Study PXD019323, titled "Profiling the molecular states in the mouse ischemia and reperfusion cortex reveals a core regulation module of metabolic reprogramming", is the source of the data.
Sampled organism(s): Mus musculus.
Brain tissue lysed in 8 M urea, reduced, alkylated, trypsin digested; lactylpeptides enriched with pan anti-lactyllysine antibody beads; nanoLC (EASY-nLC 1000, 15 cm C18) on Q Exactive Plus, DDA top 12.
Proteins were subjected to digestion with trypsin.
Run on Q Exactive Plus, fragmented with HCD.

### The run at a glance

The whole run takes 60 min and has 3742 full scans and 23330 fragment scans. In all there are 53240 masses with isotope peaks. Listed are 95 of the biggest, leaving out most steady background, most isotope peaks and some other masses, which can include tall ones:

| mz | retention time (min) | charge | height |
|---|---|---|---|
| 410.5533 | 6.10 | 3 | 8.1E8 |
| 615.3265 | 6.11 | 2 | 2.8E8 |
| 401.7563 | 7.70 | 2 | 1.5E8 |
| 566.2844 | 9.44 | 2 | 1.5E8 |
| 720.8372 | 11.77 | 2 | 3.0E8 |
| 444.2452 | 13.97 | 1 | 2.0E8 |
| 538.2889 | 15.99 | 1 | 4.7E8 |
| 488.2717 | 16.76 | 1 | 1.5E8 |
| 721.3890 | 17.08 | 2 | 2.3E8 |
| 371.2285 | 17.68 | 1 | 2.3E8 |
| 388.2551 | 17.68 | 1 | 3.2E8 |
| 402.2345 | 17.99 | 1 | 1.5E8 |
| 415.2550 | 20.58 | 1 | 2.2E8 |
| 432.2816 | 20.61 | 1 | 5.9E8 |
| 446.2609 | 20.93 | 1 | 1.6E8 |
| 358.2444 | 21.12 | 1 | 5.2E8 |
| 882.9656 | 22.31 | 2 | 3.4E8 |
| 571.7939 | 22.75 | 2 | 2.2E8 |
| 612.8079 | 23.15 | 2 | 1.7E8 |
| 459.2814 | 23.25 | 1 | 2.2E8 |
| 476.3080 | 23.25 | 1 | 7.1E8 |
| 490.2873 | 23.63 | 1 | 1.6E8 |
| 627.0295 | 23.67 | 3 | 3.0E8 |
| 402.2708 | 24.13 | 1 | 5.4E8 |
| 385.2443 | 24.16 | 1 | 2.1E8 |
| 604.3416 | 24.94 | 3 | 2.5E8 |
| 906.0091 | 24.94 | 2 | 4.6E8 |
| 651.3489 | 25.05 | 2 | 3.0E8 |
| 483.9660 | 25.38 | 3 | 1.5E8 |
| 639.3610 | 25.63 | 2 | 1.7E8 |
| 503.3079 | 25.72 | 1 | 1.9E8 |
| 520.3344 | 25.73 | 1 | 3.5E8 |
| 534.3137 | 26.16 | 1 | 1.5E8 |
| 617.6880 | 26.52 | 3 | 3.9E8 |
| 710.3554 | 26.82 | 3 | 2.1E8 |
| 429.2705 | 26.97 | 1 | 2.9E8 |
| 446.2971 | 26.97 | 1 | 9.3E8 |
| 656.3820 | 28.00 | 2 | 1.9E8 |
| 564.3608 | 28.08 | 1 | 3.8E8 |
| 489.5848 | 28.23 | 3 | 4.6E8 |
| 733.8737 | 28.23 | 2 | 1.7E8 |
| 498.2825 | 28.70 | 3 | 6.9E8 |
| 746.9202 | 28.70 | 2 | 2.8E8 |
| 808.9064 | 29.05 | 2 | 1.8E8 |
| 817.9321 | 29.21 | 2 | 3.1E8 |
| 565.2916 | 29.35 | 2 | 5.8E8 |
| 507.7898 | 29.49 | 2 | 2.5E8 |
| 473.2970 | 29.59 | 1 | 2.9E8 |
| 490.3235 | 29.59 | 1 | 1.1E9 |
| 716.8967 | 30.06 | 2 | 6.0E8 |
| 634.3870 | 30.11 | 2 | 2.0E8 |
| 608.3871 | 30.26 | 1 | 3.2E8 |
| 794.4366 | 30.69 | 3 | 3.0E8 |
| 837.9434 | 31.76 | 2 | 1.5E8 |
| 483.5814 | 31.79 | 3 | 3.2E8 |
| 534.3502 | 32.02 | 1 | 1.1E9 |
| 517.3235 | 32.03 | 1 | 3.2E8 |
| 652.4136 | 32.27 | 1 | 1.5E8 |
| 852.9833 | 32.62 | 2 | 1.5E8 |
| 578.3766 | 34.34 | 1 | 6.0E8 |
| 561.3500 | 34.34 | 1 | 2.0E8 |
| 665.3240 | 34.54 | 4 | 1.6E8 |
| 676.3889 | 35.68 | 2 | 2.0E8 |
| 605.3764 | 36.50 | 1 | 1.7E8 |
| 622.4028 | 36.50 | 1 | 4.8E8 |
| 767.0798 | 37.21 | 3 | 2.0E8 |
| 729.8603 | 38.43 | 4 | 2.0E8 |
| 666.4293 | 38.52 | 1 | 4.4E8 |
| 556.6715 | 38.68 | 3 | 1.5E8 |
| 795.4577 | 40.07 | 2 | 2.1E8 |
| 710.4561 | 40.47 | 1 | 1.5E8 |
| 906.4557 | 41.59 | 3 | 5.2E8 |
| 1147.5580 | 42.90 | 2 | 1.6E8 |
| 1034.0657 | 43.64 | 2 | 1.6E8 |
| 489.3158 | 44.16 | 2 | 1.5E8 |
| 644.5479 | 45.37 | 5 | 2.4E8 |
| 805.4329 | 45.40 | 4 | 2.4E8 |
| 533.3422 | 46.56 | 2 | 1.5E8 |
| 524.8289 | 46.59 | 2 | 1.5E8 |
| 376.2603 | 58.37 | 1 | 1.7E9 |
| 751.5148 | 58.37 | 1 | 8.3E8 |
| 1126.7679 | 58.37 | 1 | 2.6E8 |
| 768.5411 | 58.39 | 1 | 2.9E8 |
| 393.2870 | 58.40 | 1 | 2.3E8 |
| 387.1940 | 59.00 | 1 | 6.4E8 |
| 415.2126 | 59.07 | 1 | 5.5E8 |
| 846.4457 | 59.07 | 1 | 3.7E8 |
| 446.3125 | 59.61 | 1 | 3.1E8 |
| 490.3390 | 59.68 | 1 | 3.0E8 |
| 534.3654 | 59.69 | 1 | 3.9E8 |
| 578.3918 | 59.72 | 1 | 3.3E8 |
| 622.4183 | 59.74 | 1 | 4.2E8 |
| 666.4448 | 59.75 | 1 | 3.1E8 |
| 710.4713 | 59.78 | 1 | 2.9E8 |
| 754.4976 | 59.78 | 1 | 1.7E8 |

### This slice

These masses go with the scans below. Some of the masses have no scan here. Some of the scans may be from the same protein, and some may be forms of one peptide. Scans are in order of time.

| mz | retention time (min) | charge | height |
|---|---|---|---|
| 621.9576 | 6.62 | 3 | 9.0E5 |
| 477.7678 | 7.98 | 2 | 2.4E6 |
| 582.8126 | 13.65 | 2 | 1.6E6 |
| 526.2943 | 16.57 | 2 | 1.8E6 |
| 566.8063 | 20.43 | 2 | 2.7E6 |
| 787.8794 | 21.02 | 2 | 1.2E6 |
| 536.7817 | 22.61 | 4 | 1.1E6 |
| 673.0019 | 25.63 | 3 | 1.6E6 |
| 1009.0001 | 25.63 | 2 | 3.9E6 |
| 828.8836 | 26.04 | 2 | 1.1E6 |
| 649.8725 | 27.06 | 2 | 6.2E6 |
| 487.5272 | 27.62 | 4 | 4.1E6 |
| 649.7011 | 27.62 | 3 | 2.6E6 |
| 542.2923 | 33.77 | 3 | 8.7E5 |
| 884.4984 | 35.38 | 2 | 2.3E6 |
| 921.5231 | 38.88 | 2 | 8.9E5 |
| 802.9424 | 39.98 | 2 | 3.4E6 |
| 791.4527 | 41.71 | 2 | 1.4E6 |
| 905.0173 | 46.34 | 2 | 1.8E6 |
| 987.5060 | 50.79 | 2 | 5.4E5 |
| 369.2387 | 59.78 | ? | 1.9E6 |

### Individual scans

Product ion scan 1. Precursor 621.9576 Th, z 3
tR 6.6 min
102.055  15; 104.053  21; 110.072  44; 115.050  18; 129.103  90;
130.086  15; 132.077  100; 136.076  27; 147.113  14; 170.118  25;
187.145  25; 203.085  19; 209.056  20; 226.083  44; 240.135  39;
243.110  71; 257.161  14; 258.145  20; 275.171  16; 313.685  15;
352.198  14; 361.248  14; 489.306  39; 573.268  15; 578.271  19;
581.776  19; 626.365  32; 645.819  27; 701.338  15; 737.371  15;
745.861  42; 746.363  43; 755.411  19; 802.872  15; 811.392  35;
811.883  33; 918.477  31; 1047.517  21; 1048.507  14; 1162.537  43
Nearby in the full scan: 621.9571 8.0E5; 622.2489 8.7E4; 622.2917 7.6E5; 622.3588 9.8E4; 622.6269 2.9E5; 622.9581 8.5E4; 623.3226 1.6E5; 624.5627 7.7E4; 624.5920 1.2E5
Peptide: NQMAEKDEYEHK(hib)QK, 90%
From: Heat shock-related 70 kDa protein 2 (Hspa2, P17156)
Assigned peaks: 102.055 = imm. E; 104.053 = imm. M; 110.072 = imm. H; 129.103 = y1-H2O; 130.086 = y1-NH3; 136.076 = imm. Y; 147.113 = y1; 203.085 = int. MA; 226.083 = b2-NH3; 243.110 = b2; 257.161 = y2-H2O; 258.145 = y2-NH3; 275.171 = y2; 313.685 = y4 2+; 352.198 = int. HK(hib); 489.306 = y3; 573.268 = y8-NH3 2+; 581.776 = y8 2+; 626.365 = y4; 645.819 = y9 2+; 701.338 = y10-H2O 2+; 745.861 = y11 2+; 746.363 = y11 2+ isotope; 755.411 = y5; 802.872 = y12-NH3 2+; 811.392 = y12 2+; 918.477 = y6; 1047.517 = y7; 1162.537 = y8

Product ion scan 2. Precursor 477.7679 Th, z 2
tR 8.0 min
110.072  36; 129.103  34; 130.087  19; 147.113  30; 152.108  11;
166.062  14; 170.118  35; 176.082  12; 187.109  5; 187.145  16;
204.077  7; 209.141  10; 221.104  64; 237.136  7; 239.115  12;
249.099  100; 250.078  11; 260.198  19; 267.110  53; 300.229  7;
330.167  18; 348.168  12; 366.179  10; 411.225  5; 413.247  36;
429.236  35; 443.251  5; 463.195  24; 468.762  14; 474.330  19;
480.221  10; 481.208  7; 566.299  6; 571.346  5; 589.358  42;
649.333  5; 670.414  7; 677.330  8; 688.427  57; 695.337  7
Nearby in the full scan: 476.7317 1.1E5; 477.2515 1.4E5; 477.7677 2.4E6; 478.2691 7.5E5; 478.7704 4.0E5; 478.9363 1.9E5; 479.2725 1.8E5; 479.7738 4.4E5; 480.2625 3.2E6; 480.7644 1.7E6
Peptide: EHVDK(hib)LK, 90%
From: Cytoplasmic dynein 1 light intermediate chain 1 (Dync1li1, Q8R1Q8)
Assigned peaks: 110.072 = imm. H; 129.103 = y1-H2O; 130.087 = y1-NH3; 147.113 = y1; 209.141 = int. HV-CO; 237.136 = int. HV; 239.115 = a2; 249.099 = b2-H2O; 260.198 = y2; 267.110 = b2; 330.167 = int. DK(hib); 366.179 = b3; 413.247 = y6 2+; 429.236 = int. VDK(hib); 443.251 = int. DK(hib)L; 463.195 = b4-H2O; 468.762 = precursor-H2O 2+; 474.330 = y3; 481.208 = b4; 566.299 = int. HVDK(hib); 571.346 = y4-H2O; 589.358 = y4; 670.414 = y5-H2O; 677.330 = b5-H2O; 688.427 = y5; 695.337 = b5

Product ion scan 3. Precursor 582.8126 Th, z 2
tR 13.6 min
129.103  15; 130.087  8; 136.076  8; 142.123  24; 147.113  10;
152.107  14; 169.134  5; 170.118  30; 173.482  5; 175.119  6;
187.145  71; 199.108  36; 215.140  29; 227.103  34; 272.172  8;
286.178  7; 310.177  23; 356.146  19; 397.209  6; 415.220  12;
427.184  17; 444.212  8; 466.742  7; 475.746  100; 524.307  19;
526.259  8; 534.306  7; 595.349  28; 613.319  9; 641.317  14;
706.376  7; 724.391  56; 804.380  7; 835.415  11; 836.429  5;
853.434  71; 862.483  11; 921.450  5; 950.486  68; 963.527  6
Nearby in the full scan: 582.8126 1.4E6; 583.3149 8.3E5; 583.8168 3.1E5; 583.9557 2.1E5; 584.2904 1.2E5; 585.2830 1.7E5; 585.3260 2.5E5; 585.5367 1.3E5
Peptide: ITPEEAK(hib)YK, 90%
From: Small ribosomal subunit protein eS4 (Rps4x, P62702)
Assigned peaks: 129.103 = y1-H2O; 130.087 = y1-NH3; 136.076 = imm. Y; 147.113 = y1; 187.145 = a2; 199.108 = int. TP; 215.140 = b2; 227.103 = int. PE; 286.178 = int. AK(hib); 310.177 = y2; 356.146 = int. PEE; 397.209 = int. EAK(hib)-H2O; 415.220 = int. EAK(hib); 427.184 = int. PEEA; 466.742 = y7-H2O 2+; 475.746 = y7 2+; 524.307 = y3; 595.349 = y4; 613.319 = a6; 641.317 = b6; 706.376 = y5-H2O; 724.391 = y5; 804.380 = int. PEEAK(hib)Y; 835.415 = y6-H2O; 853.434 = y6; 950.486 = y7

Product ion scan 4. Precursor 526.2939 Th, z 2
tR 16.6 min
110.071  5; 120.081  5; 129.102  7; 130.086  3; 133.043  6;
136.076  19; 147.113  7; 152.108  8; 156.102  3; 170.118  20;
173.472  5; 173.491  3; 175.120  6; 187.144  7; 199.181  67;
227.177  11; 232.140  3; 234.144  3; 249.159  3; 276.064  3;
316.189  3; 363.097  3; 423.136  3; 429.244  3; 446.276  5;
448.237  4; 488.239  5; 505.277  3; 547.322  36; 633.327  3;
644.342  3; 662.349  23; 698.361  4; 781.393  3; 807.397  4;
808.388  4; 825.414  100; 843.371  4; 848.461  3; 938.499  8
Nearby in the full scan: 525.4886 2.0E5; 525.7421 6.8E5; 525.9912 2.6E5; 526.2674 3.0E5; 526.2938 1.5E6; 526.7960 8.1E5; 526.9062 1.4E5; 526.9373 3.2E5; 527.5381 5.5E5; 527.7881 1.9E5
Peptide: LIYDTK(hib)GR, 90%
From: Small ribosomal subunit protein eS4 (Rps4x, P62702)
Assigned peaks: 136.076 = imm. Y; 175.120 = y1; 199.181 = a2; 227.177 = b2; 232.140 = y2; 316.189 = int. TK(hib); 429.244 = y3-NH3; 446.276 = y3; 488.239 = int. DTK(hib)G; 547.322 = y4; 644.342 = y5-H2O; 662.349 = y5; 807.397 = y6-H2O; 808.388 = y6-NH3; 825.414 = y6; 938.499 = y7

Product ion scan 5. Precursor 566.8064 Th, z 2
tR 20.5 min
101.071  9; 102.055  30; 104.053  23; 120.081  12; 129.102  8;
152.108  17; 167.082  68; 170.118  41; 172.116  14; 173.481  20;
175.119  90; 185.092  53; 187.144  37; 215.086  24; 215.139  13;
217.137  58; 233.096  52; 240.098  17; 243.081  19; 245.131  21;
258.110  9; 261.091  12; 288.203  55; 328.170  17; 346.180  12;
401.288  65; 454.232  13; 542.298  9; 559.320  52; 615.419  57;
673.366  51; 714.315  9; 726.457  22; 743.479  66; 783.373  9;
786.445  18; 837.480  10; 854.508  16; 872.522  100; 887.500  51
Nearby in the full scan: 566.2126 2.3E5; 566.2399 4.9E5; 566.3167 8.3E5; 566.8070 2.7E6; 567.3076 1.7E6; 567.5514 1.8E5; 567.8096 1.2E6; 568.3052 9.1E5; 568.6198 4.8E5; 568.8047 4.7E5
Peptide: EMEQK(hib)LIR, 90%
From: Cytoplasmic dynein 1 light intermediate chain 1 (Dync1li1, Q8R1Q8)
Assigned peaks: 101.071 = imm. Q; 102.055 = a1; 104.053 = imm. M; 175.119 = y1; 233.096 = a2; 240.098 = int. EQ-H2O; 243.081 = b2-H2O; 258.110 = int. EQ; 261.091 = b2; 288.203 = y2; 401.288 = y3; 615.419 = y4; 714.315 = b5-H2O; 726.457 = y5-NH3; 743.479 = y5; 854.508 = y6-H2O; 872.522 = y6

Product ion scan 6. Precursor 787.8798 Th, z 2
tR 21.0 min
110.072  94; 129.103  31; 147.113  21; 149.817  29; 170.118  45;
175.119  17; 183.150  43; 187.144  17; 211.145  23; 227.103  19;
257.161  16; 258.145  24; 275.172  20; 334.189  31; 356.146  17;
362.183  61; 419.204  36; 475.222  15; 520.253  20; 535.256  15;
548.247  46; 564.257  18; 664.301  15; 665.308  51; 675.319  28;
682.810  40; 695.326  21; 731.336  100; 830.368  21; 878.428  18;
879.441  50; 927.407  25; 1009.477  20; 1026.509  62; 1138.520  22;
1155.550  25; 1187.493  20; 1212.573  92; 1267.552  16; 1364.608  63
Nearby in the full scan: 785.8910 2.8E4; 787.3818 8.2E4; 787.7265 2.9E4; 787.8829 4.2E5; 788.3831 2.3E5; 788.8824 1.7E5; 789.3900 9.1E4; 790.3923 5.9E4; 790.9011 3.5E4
Peptide: IPPEEMK(hib)EMEQK, 90%
From: Cytoplasmic dynein 1 light intermediate chain 1 (Dync1li1, Q8R1Q8)
Assigned peaks: 129.103 = y1-H2O; 147.113 = y1; 183.150 = a2; 211.145 = b2; 257.161 = y2-H2O; 258.145 = y2-NH3; 275.172 = y2; 356.146 = int. PEE; 475.222 = int. EMK(hib); 535.256 = y4; 664.301 = y5; 682.810 = y10 2+; 731.336 = y11 2+; 830.368 = int. PEEMK(hib)E; 878.428 = y6; 1009.477 = y7; 1138.520 = y8; 1267.552 = y9; 1364.608 = y10

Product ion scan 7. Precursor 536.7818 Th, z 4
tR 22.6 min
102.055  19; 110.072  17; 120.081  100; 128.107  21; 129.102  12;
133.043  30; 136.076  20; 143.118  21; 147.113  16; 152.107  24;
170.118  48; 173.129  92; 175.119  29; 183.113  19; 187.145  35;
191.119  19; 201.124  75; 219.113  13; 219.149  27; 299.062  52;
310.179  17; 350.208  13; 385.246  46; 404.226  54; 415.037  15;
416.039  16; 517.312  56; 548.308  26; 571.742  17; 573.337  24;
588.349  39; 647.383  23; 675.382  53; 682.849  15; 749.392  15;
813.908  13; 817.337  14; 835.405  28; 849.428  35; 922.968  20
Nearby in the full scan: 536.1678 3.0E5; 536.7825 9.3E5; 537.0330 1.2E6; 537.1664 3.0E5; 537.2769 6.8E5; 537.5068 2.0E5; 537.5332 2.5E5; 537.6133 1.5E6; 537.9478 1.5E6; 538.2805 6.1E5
Peptide: VTVFAEGC(cam)HGHLAK(hib)QLYK, 30%
From: Electron transfer flavoprotein-ubiquinone oxidoreductase, mitochondrial (Etfdh, Q921G7), if the peptide is right
Assigned peaks: 102.055 = imm. E; 110.072 = imm. H; 120.081 = imm. F; 129.102 = y1-H2O; 133.043 = imm. C(cam); 136.076 = imm. Y; 147.113 = y1; 173.129 = a2; 183.113 = b2-H2O; 201.124 = b2; 310.179 = y2; 749.392 = y12 2+; 813.908 = y13 2+; 849.428 = y14 2+; 922.968 = y15 2+

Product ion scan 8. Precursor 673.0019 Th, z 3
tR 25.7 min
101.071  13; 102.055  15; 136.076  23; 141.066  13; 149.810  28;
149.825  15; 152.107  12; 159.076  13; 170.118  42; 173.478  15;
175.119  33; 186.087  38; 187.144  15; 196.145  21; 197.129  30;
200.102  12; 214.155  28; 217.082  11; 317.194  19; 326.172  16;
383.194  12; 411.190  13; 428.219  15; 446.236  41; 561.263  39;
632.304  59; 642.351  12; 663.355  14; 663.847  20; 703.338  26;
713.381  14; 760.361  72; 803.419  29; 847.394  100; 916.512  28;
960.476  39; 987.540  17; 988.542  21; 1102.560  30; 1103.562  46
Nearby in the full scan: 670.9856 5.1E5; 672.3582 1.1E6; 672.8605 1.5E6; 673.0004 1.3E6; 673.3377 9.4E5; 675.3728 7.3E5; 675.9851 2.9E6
Peptide: ANLEK(hib)AQSELSGAADEAAR, 90%
From: ATP synthase F(1) complex subunit delta, mitochondrial (Atp5f1d, Q9D3D9)
Assigned peaks: 101.071 = imm. Q; 102.055 = imm. E; 175.119 = y1; 186.087 = b2; 200.102 = int. AQ; 217.082 = int. SE; 317.194 = y3; 411.190 = b4-NH3; 428.219 = b4; 446.236 = y4; 561.263 = y5; 632.304 = y6; 642.351 = b5; 703.338 = y7; 713.381 = b6; 760.361 = y8; 847.394 = y9; 960.476 = y10

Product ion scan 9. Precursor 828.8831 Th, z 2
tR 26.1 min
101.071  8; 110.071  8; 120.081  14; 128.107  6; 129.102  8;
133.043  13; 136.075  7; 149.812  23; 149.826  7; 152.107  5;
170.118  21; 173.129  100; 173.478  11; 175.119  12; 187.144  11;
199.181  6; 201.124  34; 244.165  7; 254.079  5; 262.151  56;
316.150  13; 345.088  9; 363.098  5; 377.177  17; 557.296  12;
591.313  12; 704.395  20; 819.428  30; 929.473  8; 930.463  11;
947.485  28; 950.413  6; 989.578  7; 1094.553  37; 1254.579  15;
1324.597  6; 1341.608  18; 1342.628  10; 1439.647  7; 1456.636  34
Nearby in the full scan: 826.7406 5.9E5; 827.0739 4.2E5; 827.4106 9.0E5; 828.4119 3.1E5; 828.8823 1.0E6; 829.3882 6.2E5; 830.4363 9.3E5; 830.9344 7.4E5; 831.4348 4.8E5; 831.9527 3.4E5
Peptide: TVDSC(cam)FQDLK(hib)DSR, 90%
From: Leucine zipper transcription factor-like protein 1 (Lztfl1, Q9JHQ5)
Assigned peaks: 101.071 = imm. Q; 120.081 = imm. F; 133.043 = imm. C(cam); 173.129 = a2; 175.119 = y1; 201.124 = b2; 262.151 = y2; 316.150 = b3; 345.088 = int. DSC(cam)-H2O; 363.098 = int. DSC(cam); 377.177 = y3; 591.313 = y4; 704.395 = y5; 819.428 = y6; 929.473 = y7-H2O; 930.463 = y7-NH3; 947.485 = y7; 1094.553 = y8; 1254.579 = y9; 1324.597 = y10-NH3; 1341.608 = y10; 1456.636 = y11

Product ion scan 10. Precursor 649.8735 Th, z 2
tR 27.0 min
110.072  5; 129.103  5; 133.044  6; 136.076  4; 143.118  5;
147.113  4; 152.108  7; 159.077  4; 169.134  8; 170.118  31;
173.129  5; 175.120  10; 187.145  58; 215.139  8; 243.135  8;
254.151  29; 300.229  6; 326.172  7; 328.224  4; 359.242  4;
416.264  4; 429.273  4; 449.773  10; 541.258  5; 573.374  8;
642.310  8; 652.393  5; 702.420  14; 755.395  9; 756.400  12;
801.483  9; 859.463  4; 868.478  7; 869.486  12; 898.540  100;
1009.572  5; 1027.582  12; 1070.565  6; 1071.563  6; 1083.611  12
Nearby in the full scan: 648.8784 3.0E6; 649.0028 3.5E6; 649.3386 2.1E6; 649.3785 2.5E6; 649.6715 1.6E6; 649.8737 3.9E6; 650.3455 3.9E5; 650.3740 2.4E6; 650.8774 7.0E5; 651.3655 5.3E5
Peptide: GTLEPVEK(hib)ALR, 90%
From: Heat shock-related 70 kDa protein 2 (Hspa2, P17156) (or a close relative)
Assigned peaks: 159.077 = b2; 175.120 = y1; 187.145 = int. TL-CO; 215.139 = int. TL; 243.135 = int. LE; 254.151 = b3-H2O; 326.172 = int. EPV; 359.242 = y3; 449.773 = y7 2+; 573.374 = y4; 702.420 = y5; 801.483 = y6; 898.540 = y7; 1009.572 = y8-H2O; 1027.582 = y8

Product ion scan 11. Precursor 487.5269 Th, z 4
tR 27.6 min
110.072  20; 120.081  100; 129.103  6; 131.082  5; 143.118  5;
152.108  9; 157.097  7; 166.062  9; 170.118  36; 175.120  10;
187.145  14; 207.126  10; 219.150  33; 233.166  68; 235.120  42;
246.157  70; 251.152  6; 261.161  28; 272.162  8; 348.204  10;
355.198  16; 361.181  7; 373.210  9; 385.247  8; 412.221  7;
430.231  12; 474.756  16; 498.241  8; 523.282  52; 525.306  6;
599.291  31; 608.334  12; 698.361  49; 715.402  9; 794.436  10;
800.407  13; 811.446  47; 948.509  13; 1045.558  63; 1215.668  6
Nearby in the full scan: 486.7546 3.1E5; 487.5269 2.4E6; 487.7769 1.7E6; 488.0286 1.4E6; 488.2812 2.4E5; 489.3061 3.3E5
Peptide: IFVGTK(hib)GIPHLVTHDAR, 90%
From: Small ribosomal subunit protein eS4 (Rps4x, P62702)
Assigned peaks: 110.072 = imm. H; 120.081 = imm. F; 129.103 = int. VG-CO; 157.097 = int. VG; 175.120 = y1; 207.126 = int. PH-CO; 233.166 = a2; 235.120 = int. PH; 246.157 = y2; 251.152 = int. HL; 261.161 = b2; 272.162 = int. K(hib)G; 348.204 = int. IPH; 355.198 = int. GTK(hib)-H2O; 361.181 = y3; 373.210 = int. GTK(hib); 385.247 = int. K(hib)GI; 430.231 = int. GTK(hib)G; 474.756 = y8 2+; 498.241 = y4; 523.282 = y9 2+; 599.291 = y5; 608.334 = y11 2+; 698.361 = y6; 715.402 = y12 2+; 794.436 = y14 2+; 811.446 = y7; 948.509 = y8; 1045.558 = y9; 1215.668 = y11

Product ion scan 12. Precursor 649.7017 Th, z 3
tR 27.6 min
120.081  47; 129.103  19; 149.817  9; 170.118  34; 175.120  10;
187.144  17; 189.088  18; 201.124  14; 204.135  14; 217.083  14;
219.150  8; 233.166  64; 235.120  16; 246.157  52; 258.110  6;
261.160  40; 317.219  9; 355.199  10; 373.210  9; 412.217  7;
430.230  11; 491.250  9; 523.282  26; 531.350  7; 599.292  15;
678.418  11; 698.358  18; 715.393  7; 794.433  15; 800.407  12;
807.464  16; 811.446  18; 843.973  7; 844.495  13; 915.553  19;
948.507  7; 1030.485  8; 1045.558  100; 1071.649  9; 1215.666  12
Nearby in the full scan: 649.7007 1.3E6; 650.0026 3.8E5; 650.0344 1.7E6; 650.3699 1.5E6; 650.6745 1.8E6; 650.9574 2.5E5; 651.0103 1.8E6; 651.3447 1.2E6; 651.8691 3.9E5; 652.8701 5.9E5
The same neutral mass as scan 11, at another charge and at about the same time. Recurring here: scan 11's y6, y7, y8, y9, y9 2+, y11, y12 2+ and y14 2+.
Peptide: IFVGTK(hib)GIPHLVTHDAR, 90%
From: Small ribosomal subunit protein eS4 (Rps4x, P62702)
Assigned peaks: 120.081 = imm. F; 175.120 = y1; 201.124 = int. VT; 233.166 = a2; 235.120 = int. PH; 246.157 = y2; 261.160 = b2; 355.199 = int. GTK(hib)-H2O; 373.210 = int. GTK(hib); 430.230 = int. GTK(hib)G; 523.282 = y9 2+; 599.292 = y5; 698.358 = y6; 715.393 = y12 2+; 794.433 = y14 2+; 811.446 = y7; 843.973 = y15 2+; 948.507 = y8; 1045.558 = y9; 1215.666 = y11

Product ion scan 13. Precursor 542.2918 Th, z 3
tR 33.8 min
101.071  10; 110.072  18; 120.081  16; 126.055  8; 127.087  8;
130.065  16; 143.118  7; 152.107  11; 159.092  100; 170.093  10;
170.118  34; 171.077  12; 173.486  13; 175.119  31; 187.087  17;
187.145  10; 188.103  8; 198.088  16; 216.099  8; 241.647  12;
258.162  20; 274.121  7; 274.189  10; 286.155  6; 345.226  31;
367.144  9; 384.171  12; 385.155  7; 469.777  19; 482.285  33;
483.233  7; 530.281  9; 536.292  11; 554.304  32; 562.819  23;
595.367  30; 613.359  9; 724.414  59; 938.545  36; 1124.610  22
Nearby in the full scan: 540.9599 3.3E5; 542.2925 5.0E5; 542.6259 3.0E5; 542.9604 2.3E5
Peptide: QSWVWK(hib)ELHAVR, 90%
From: Electron transfer flavoprotein-ubiquinone oxidoreductase, mitochondrial (Etfdh, Q921G7)
Assigned peaks: 101.071 = a1; 110.072 = imm. H; 159.092 = imm. W; 175.119 = y1; 188.103 = a2; 198.088 = b2-H2O; 216.099 = b2; 241.647 = y4 2+; 258.162 = int. WV-CO; 274.121 = int. SW; 274.189 = y2; 286.155 = int. WV; 345.226 = y3; 384.171 = b3-H2O; 385.155 = b3-NH3; 469.777 = y7 2+; 482.285 = y4; 483.233 = b4-H2O; 536.292 = precursor-H2O 3+; 554.304 = y8-NH3 2+; 562.819 = y8 2+; 595.367 = y5; 724.414 = y6; 938.545 = y7

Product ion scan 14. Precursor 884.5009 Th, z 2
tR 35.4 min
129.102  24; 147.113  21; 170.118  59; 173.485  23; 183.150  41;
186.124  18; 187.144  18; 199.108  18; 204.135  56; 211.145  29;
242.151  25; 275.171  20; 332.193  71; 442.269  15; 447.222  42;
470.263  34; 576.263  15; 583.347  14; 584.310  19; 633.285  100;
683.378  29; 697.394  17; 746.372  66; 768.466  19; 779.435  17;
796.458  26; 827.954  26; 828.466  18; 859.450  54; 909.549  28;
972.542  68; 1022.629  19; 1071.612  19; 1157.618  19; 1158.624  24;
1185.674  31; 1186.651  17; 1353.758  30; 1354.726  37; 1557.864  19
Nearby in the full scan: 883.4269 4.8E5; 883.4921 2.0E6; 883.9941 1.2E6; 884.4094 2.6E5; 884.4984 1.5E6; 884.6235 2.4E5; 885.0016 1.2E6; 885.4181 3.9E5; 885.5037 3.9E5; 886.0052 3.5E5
Peptide: LPTGK(hib)NVLLLGEDGAGK, 80%
From: Cytoplasmic dynein 1 light intermediate chain 1 (Dync1li1, Q8R1Q8), if the peptide is right
Assigned peaks: 129.102 = y1-H2O; 147.113 = y1; 183.150 = a2; 186.124 = y2-H2O; 199.108 = int. PT; 204.135 = y2; 211.145 = b2; 275.171 = y3; 332.193 = y4; 447.222 = y5; 470.263 = int. PTGK(hib); 576.263 = y6; 583.347 = b5; 584.310 = int. PTGK(hib)N; 633.285 = y7; 683.378 = int. PTGK(hib)NV; 697.394 = b6; 746.372 = y8; 768.466 = a7; 779.435 = y15 2+; 796.458 = b7; 827.954 = y16 2+; 859.450 = y9; 909.549 = b8; 972.542 = y10; 1022.629 = b9; 1071.612 = y11; 1557.864 = y15

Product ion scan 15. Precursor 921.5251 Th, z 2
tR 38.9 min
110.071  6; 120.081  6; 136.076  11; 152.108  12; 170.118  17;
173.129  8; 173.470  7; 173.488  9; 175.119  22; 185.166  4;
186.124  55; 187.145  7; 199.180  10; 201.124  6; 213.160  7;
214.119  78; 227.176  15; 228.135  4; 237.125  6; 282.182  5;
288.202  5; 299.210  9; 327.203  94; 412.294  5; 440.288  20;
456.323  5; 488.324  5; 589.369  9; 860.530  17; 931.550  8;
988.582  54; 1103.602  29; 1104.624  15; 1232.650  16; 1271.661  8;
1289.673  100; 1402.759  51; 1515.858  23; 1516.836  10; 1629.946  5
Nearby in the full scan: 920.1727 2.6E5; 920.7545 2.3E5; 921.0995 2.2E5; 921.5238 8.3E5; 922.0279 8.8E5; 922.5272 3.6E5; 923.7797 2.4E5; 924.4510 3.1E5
Peptide: NVLLLGEDGAGK(hib)TSLIR, 90%
From: Cytoplasmic dynein 1 light intermediate chain 1 (Dync1li1, Q8R1Q8)
Assigned peaks: 173.129 = int. SL-CO; 175.119 = y1; 185.166 = int. VL-CO; 186.124 = a2; 199.180 = int. LL-CO; 201.124 = int. SL; 213.160 = int. VL; 214.119 = b2; 227.176 = int. LL; 288.202 = y2; 299.210 = a3; 327.203 = b3; 412.294 = a4; 440.288 = b4; 488.324 = y4; 589.369 = y5; 860.530 = y7; 988.582 = y9; 1103.602 = y10; 1232.650 = y11; 1271.661 = y12-H2O; 1289.673 = y12; 1402.759 = y13

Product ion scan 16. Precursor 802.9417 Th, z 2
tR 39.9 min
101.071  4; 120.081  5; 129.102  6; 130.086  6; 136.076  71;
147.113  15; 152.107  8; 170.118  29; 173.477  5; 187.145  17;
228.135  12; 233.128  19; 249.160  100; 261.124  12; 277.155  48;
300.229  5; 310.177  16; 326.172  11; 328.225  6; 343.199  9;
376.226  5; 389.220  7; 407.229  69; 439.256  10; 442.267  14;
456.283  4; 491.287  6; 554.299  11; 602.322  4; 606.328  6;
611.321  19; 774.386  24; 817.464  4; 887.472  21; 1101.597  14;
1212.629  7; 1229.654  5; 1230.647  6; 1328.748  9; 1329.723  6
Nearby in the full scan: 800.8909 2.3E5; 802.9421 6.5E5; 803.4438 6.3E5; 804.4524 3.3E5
Peptide: YIVQK(hib)LYGFPYK, 90%
From: Cytoplasmic dynein 1 light intermediate chain 1 (Dync1li1, Q8R1Q8)
Assigned peaks: 101.071 = imm. Q; 120.081 = imm. F; 129.102 = y1-H2O; 130.086 = y1-NH3; 136.076 = imm. Y; 147.113 = y1; 228.135 = int. VQ; 233.128 = int. PY-CO; 249.160 = a2; 261.124 = int. PY; 277.155 = b2; 300.229 = int. K(hib)L-CO; 310.177 = y2; 328.225 = int. K(hib)L; 343.199 = int. QK(hib); 376.226 = b3; 389.220 = y3-H2O; 407.229 = y3; 442.267 = int. VQK(hib); 456.283 = int. QK(hib)L; 491.287 = int. K(hib)LY; 554.299 = y4; 611.321 = y5; 774.386 = y6; 887.472 = y7; 1101.597 = y8; 1212.629 = y9-NH3; 1229.654 = y9; 1230.647 = y9 isotope; 1328.748 = y10

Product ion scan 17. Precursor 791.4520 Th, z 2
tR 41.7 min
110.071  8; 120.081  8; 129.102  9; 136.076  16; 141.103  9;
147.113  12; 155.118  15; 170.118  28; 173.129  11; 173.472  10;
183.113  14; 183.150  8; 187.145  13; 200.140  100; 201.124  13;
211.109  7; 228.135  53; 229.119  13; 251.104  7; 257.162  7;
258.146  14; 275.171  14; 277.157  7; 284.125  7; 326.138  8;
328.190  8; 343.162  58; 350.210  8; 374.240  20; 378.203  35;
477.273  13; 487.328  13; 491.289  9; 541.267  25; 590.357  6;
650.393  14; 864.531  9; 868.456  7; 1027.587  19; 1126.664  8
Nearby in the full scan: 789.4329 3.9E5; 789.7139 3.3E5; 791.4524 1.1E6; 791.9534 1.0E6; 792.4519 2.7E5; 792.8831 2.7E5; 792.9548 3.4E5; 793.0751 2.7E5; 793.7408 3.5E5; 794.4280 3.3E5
Peptide: NIDLVYK(hib)YIVQK, 90%
From: Cytoplasmic dynein 1 light intermediate chain 1 (Dync1li1, Q8R1Q8)
Assigned peaks: 129.102 = y1-H2O; 136.076 = imm. Y; 147.113 = y1; 200.140 = a2; 201.124 = int. ID-CO; 211.109 = b2-NH3; 228.135 = b2; 229.119 = int. ID; 257.162 = y2-H2O; 258.146 = y2-NH3; 275.171 = y2; 277.157 = int. YI; 326.138 = b3-NH3; 328.190 = int. DLV; 343.162 = b3; 350.210 = int. YK(hib)-CO; 374.240 = y3; 378.203 = int. YK(hib); 477.273 = int. VYK(hib); 487.328 = y4; 491.289 = int. K(hib)YI; 541.267 = int. YK(hib)Y; 590.357 = int. LVYK(hib); 650.393 = y5; 864.531 = y6; 1027.587 = y7; 1126.664 = y8

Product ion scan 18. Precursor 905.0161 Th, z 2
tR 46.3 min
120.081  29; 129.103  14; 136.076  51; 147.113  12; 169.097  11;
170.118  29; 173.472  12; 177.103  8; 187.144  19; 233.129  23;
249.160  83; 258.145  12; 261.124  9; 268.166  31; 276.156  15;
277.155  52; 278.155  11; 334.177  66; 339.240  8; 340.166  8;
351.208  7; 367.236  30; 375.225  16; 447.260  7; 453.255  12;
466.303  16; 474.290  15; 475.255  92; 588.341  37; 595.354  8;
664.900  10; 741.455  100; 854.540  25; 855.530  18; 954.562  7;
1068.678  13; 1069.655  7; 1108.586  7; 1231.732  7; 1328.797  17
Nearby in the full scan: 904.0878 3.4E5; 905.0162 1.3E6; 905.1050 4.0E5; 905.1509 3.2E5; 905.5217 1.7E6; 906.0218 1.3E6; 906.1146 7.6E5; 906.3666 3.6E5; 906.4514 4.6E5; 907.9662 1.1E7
Peptide: LYGFPYK(hib)IPAVVVEK, 90%
From: Cytoplasmic dynein 1 light intermediate chain 1 (Dync1li1, Q8R1Q8)
Assigned peaks: 120.081 = imm. F; 129.103 = y1-H2O; 136.076 = imm. Y; 147.113 = y1; 169.097 = int. PA; 233.129 = int. PY-CO; 249.160 = a2; 258.145 = y2-H2O; 261.124 = int. PY; 268.166 = int. PAV; 276.156 = y2; 277.155 = b2; 334.177 = b3; 367.236 = int. PAVV; 375.225 = y3; 466.303 = int. PAVVV; 474.290 = y4; 475.255 = int. PYK(hib); 588.341 = int. PYK(hib)I; 664.900 = y11 2+; 741.455 = y7; 854.540 = y8; 1068.678 = y9; 1231.732 = y10; 1328.797 = y11

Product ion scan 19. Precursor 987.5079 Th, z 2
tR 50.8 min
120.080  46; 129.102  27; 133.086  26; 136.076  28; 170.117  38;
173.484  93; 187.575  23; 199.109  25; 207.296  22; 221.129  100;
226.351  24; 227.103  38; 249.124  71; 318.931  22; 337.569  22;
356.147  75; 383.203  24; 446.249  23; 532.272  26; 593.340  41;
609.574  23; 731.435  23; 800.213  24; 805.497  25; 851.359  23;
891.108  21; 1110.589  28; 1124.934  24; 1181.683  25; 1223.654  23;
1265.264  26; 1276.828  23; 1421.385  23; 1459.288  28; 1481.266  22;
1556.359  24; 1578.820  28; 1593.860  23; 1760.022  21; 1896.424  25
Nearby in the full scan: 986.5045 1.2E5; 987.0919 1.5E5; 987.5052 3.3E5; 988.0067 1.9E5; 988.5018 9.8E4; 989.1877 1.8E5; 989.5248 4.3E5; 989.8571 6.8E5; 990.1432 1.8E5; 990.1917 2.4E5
Peptide: TFFPEEISSMVLTK(hib)MK, 25% or TFFPEEISSMVLTKMK(hib), 10%
The peaks do not settle the modification site.
From: Heat shock-related 70 kDa protein 2 (Hspa2, P17156), if the peptide is right
Assigned peaks under the best match: 120.080 = imm. F; 129.102 = y1-H2O; 221.129 = a2; 249.124 = b2; 356.147 = int. PEE; 593.340 = y4; 805.497 = y6; 1110.589 = y9; 1223.654 = y10; 1578.820 = y13

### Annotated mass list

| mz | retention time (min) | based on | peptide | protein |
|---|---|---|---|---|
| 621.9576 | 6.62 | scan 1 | NQMAEKDEYEHK(hib)QK | Hspa2 |
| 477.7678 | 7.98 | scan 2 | EHVDK(hib)LK | Dync1li1 |
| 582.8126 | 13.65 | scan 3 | ITPEEAK(hib)YK | Rps4x |
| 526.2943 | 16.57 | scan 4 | LIYDTK(hib)GR | Rps4x |
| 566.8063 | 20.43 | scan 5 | EMEQK(hib)LIR | Dync1li1 |
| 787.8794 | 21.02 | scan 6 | IPPEEMK(hib)EMEQK | Dync1li1 |
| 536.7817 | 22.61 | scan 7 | VTVFAEGC(cam)HGHLAK(hib)QLYK (only a guess) | Etfdh, if the peptide is right |
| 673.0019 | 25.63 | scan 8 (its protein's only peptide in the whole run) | ANLEK(hib)AQSELSGAADEAAR | Atp5f1d (rests on one peptide) |
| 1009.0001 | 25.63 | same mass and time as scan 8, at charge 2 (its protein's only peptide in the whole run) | ANLEK(hib)AQSELSGAADEAAR | Atp5f1d (rests on one peptide) |
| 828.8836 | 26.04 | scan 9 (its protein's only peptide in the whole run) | TVDSC(cam)FQDLK(hib)DSR | Lztfl1 (rests on one peptide) |
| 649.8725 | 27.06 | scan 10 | GTLEPVEK(hib)ALR | Hspa2 (or a close relative) |
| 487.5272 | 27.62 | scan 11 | IFVGTK(hib)GIPHLVTHDAR | Rps4x |
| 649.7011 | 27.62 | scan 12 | IFVGTK(hib)GIPHLVTHDAR | Rps4x |
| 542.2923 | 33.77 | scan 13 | QSWVWK(hib)ELHAVR | Etfdh |
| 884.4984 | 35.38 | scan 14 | LPTGK(hib)NVLLLGEDGAGK (uncertain) | Dync1li1, if the peptide is right |
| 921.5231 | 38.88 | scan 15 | NVLLLGEDGAGK(hib)TSLIR | Dync1li1 |
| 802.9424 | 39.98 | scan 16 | YIVQK(hib)LYGFPYK | Dync1li1 |
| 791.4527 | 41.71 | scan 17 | NIDLVYK(hib)YIVQK | Dync1li1 |
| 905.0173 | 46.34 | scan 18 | LYGFPYK(hib)IPAVVVEK | Dync1li1 |
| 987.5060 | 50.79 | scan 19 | TFFPEEISSMVLTK(hib)MK (only a guess) | Hspa2, if the peptide is right |
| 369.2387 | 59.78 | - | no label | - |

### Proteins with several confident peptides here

- Scans 1 and 10: 2 peptides of Heat shock-related 70 kDa protein 2 (Hspa2, P17156). These scans cover residues 315-325 and 587-600 of its 633 residues. 1 of the peptides could also come from a close relative. Scan 19 may belong here too.
- Scans 2, 5, 6, 15, 16, 17 and 18: 7 peptides of Cytoplasmic dynein 1 light intermediate chain 1 (Dync1li1, Q8R1Q8). These scans cover residues 69-85, 171-192 and 292-318 of its 523 residues. Scan 14 may belong here too.
- Scans 3, 4, 11 and 12: 3 peptides of Small ribosomal subunit protein eS4 (Rps4x, P62702). These scans cover residues 101-108, 114-122 and 129-145 of its 263 residues.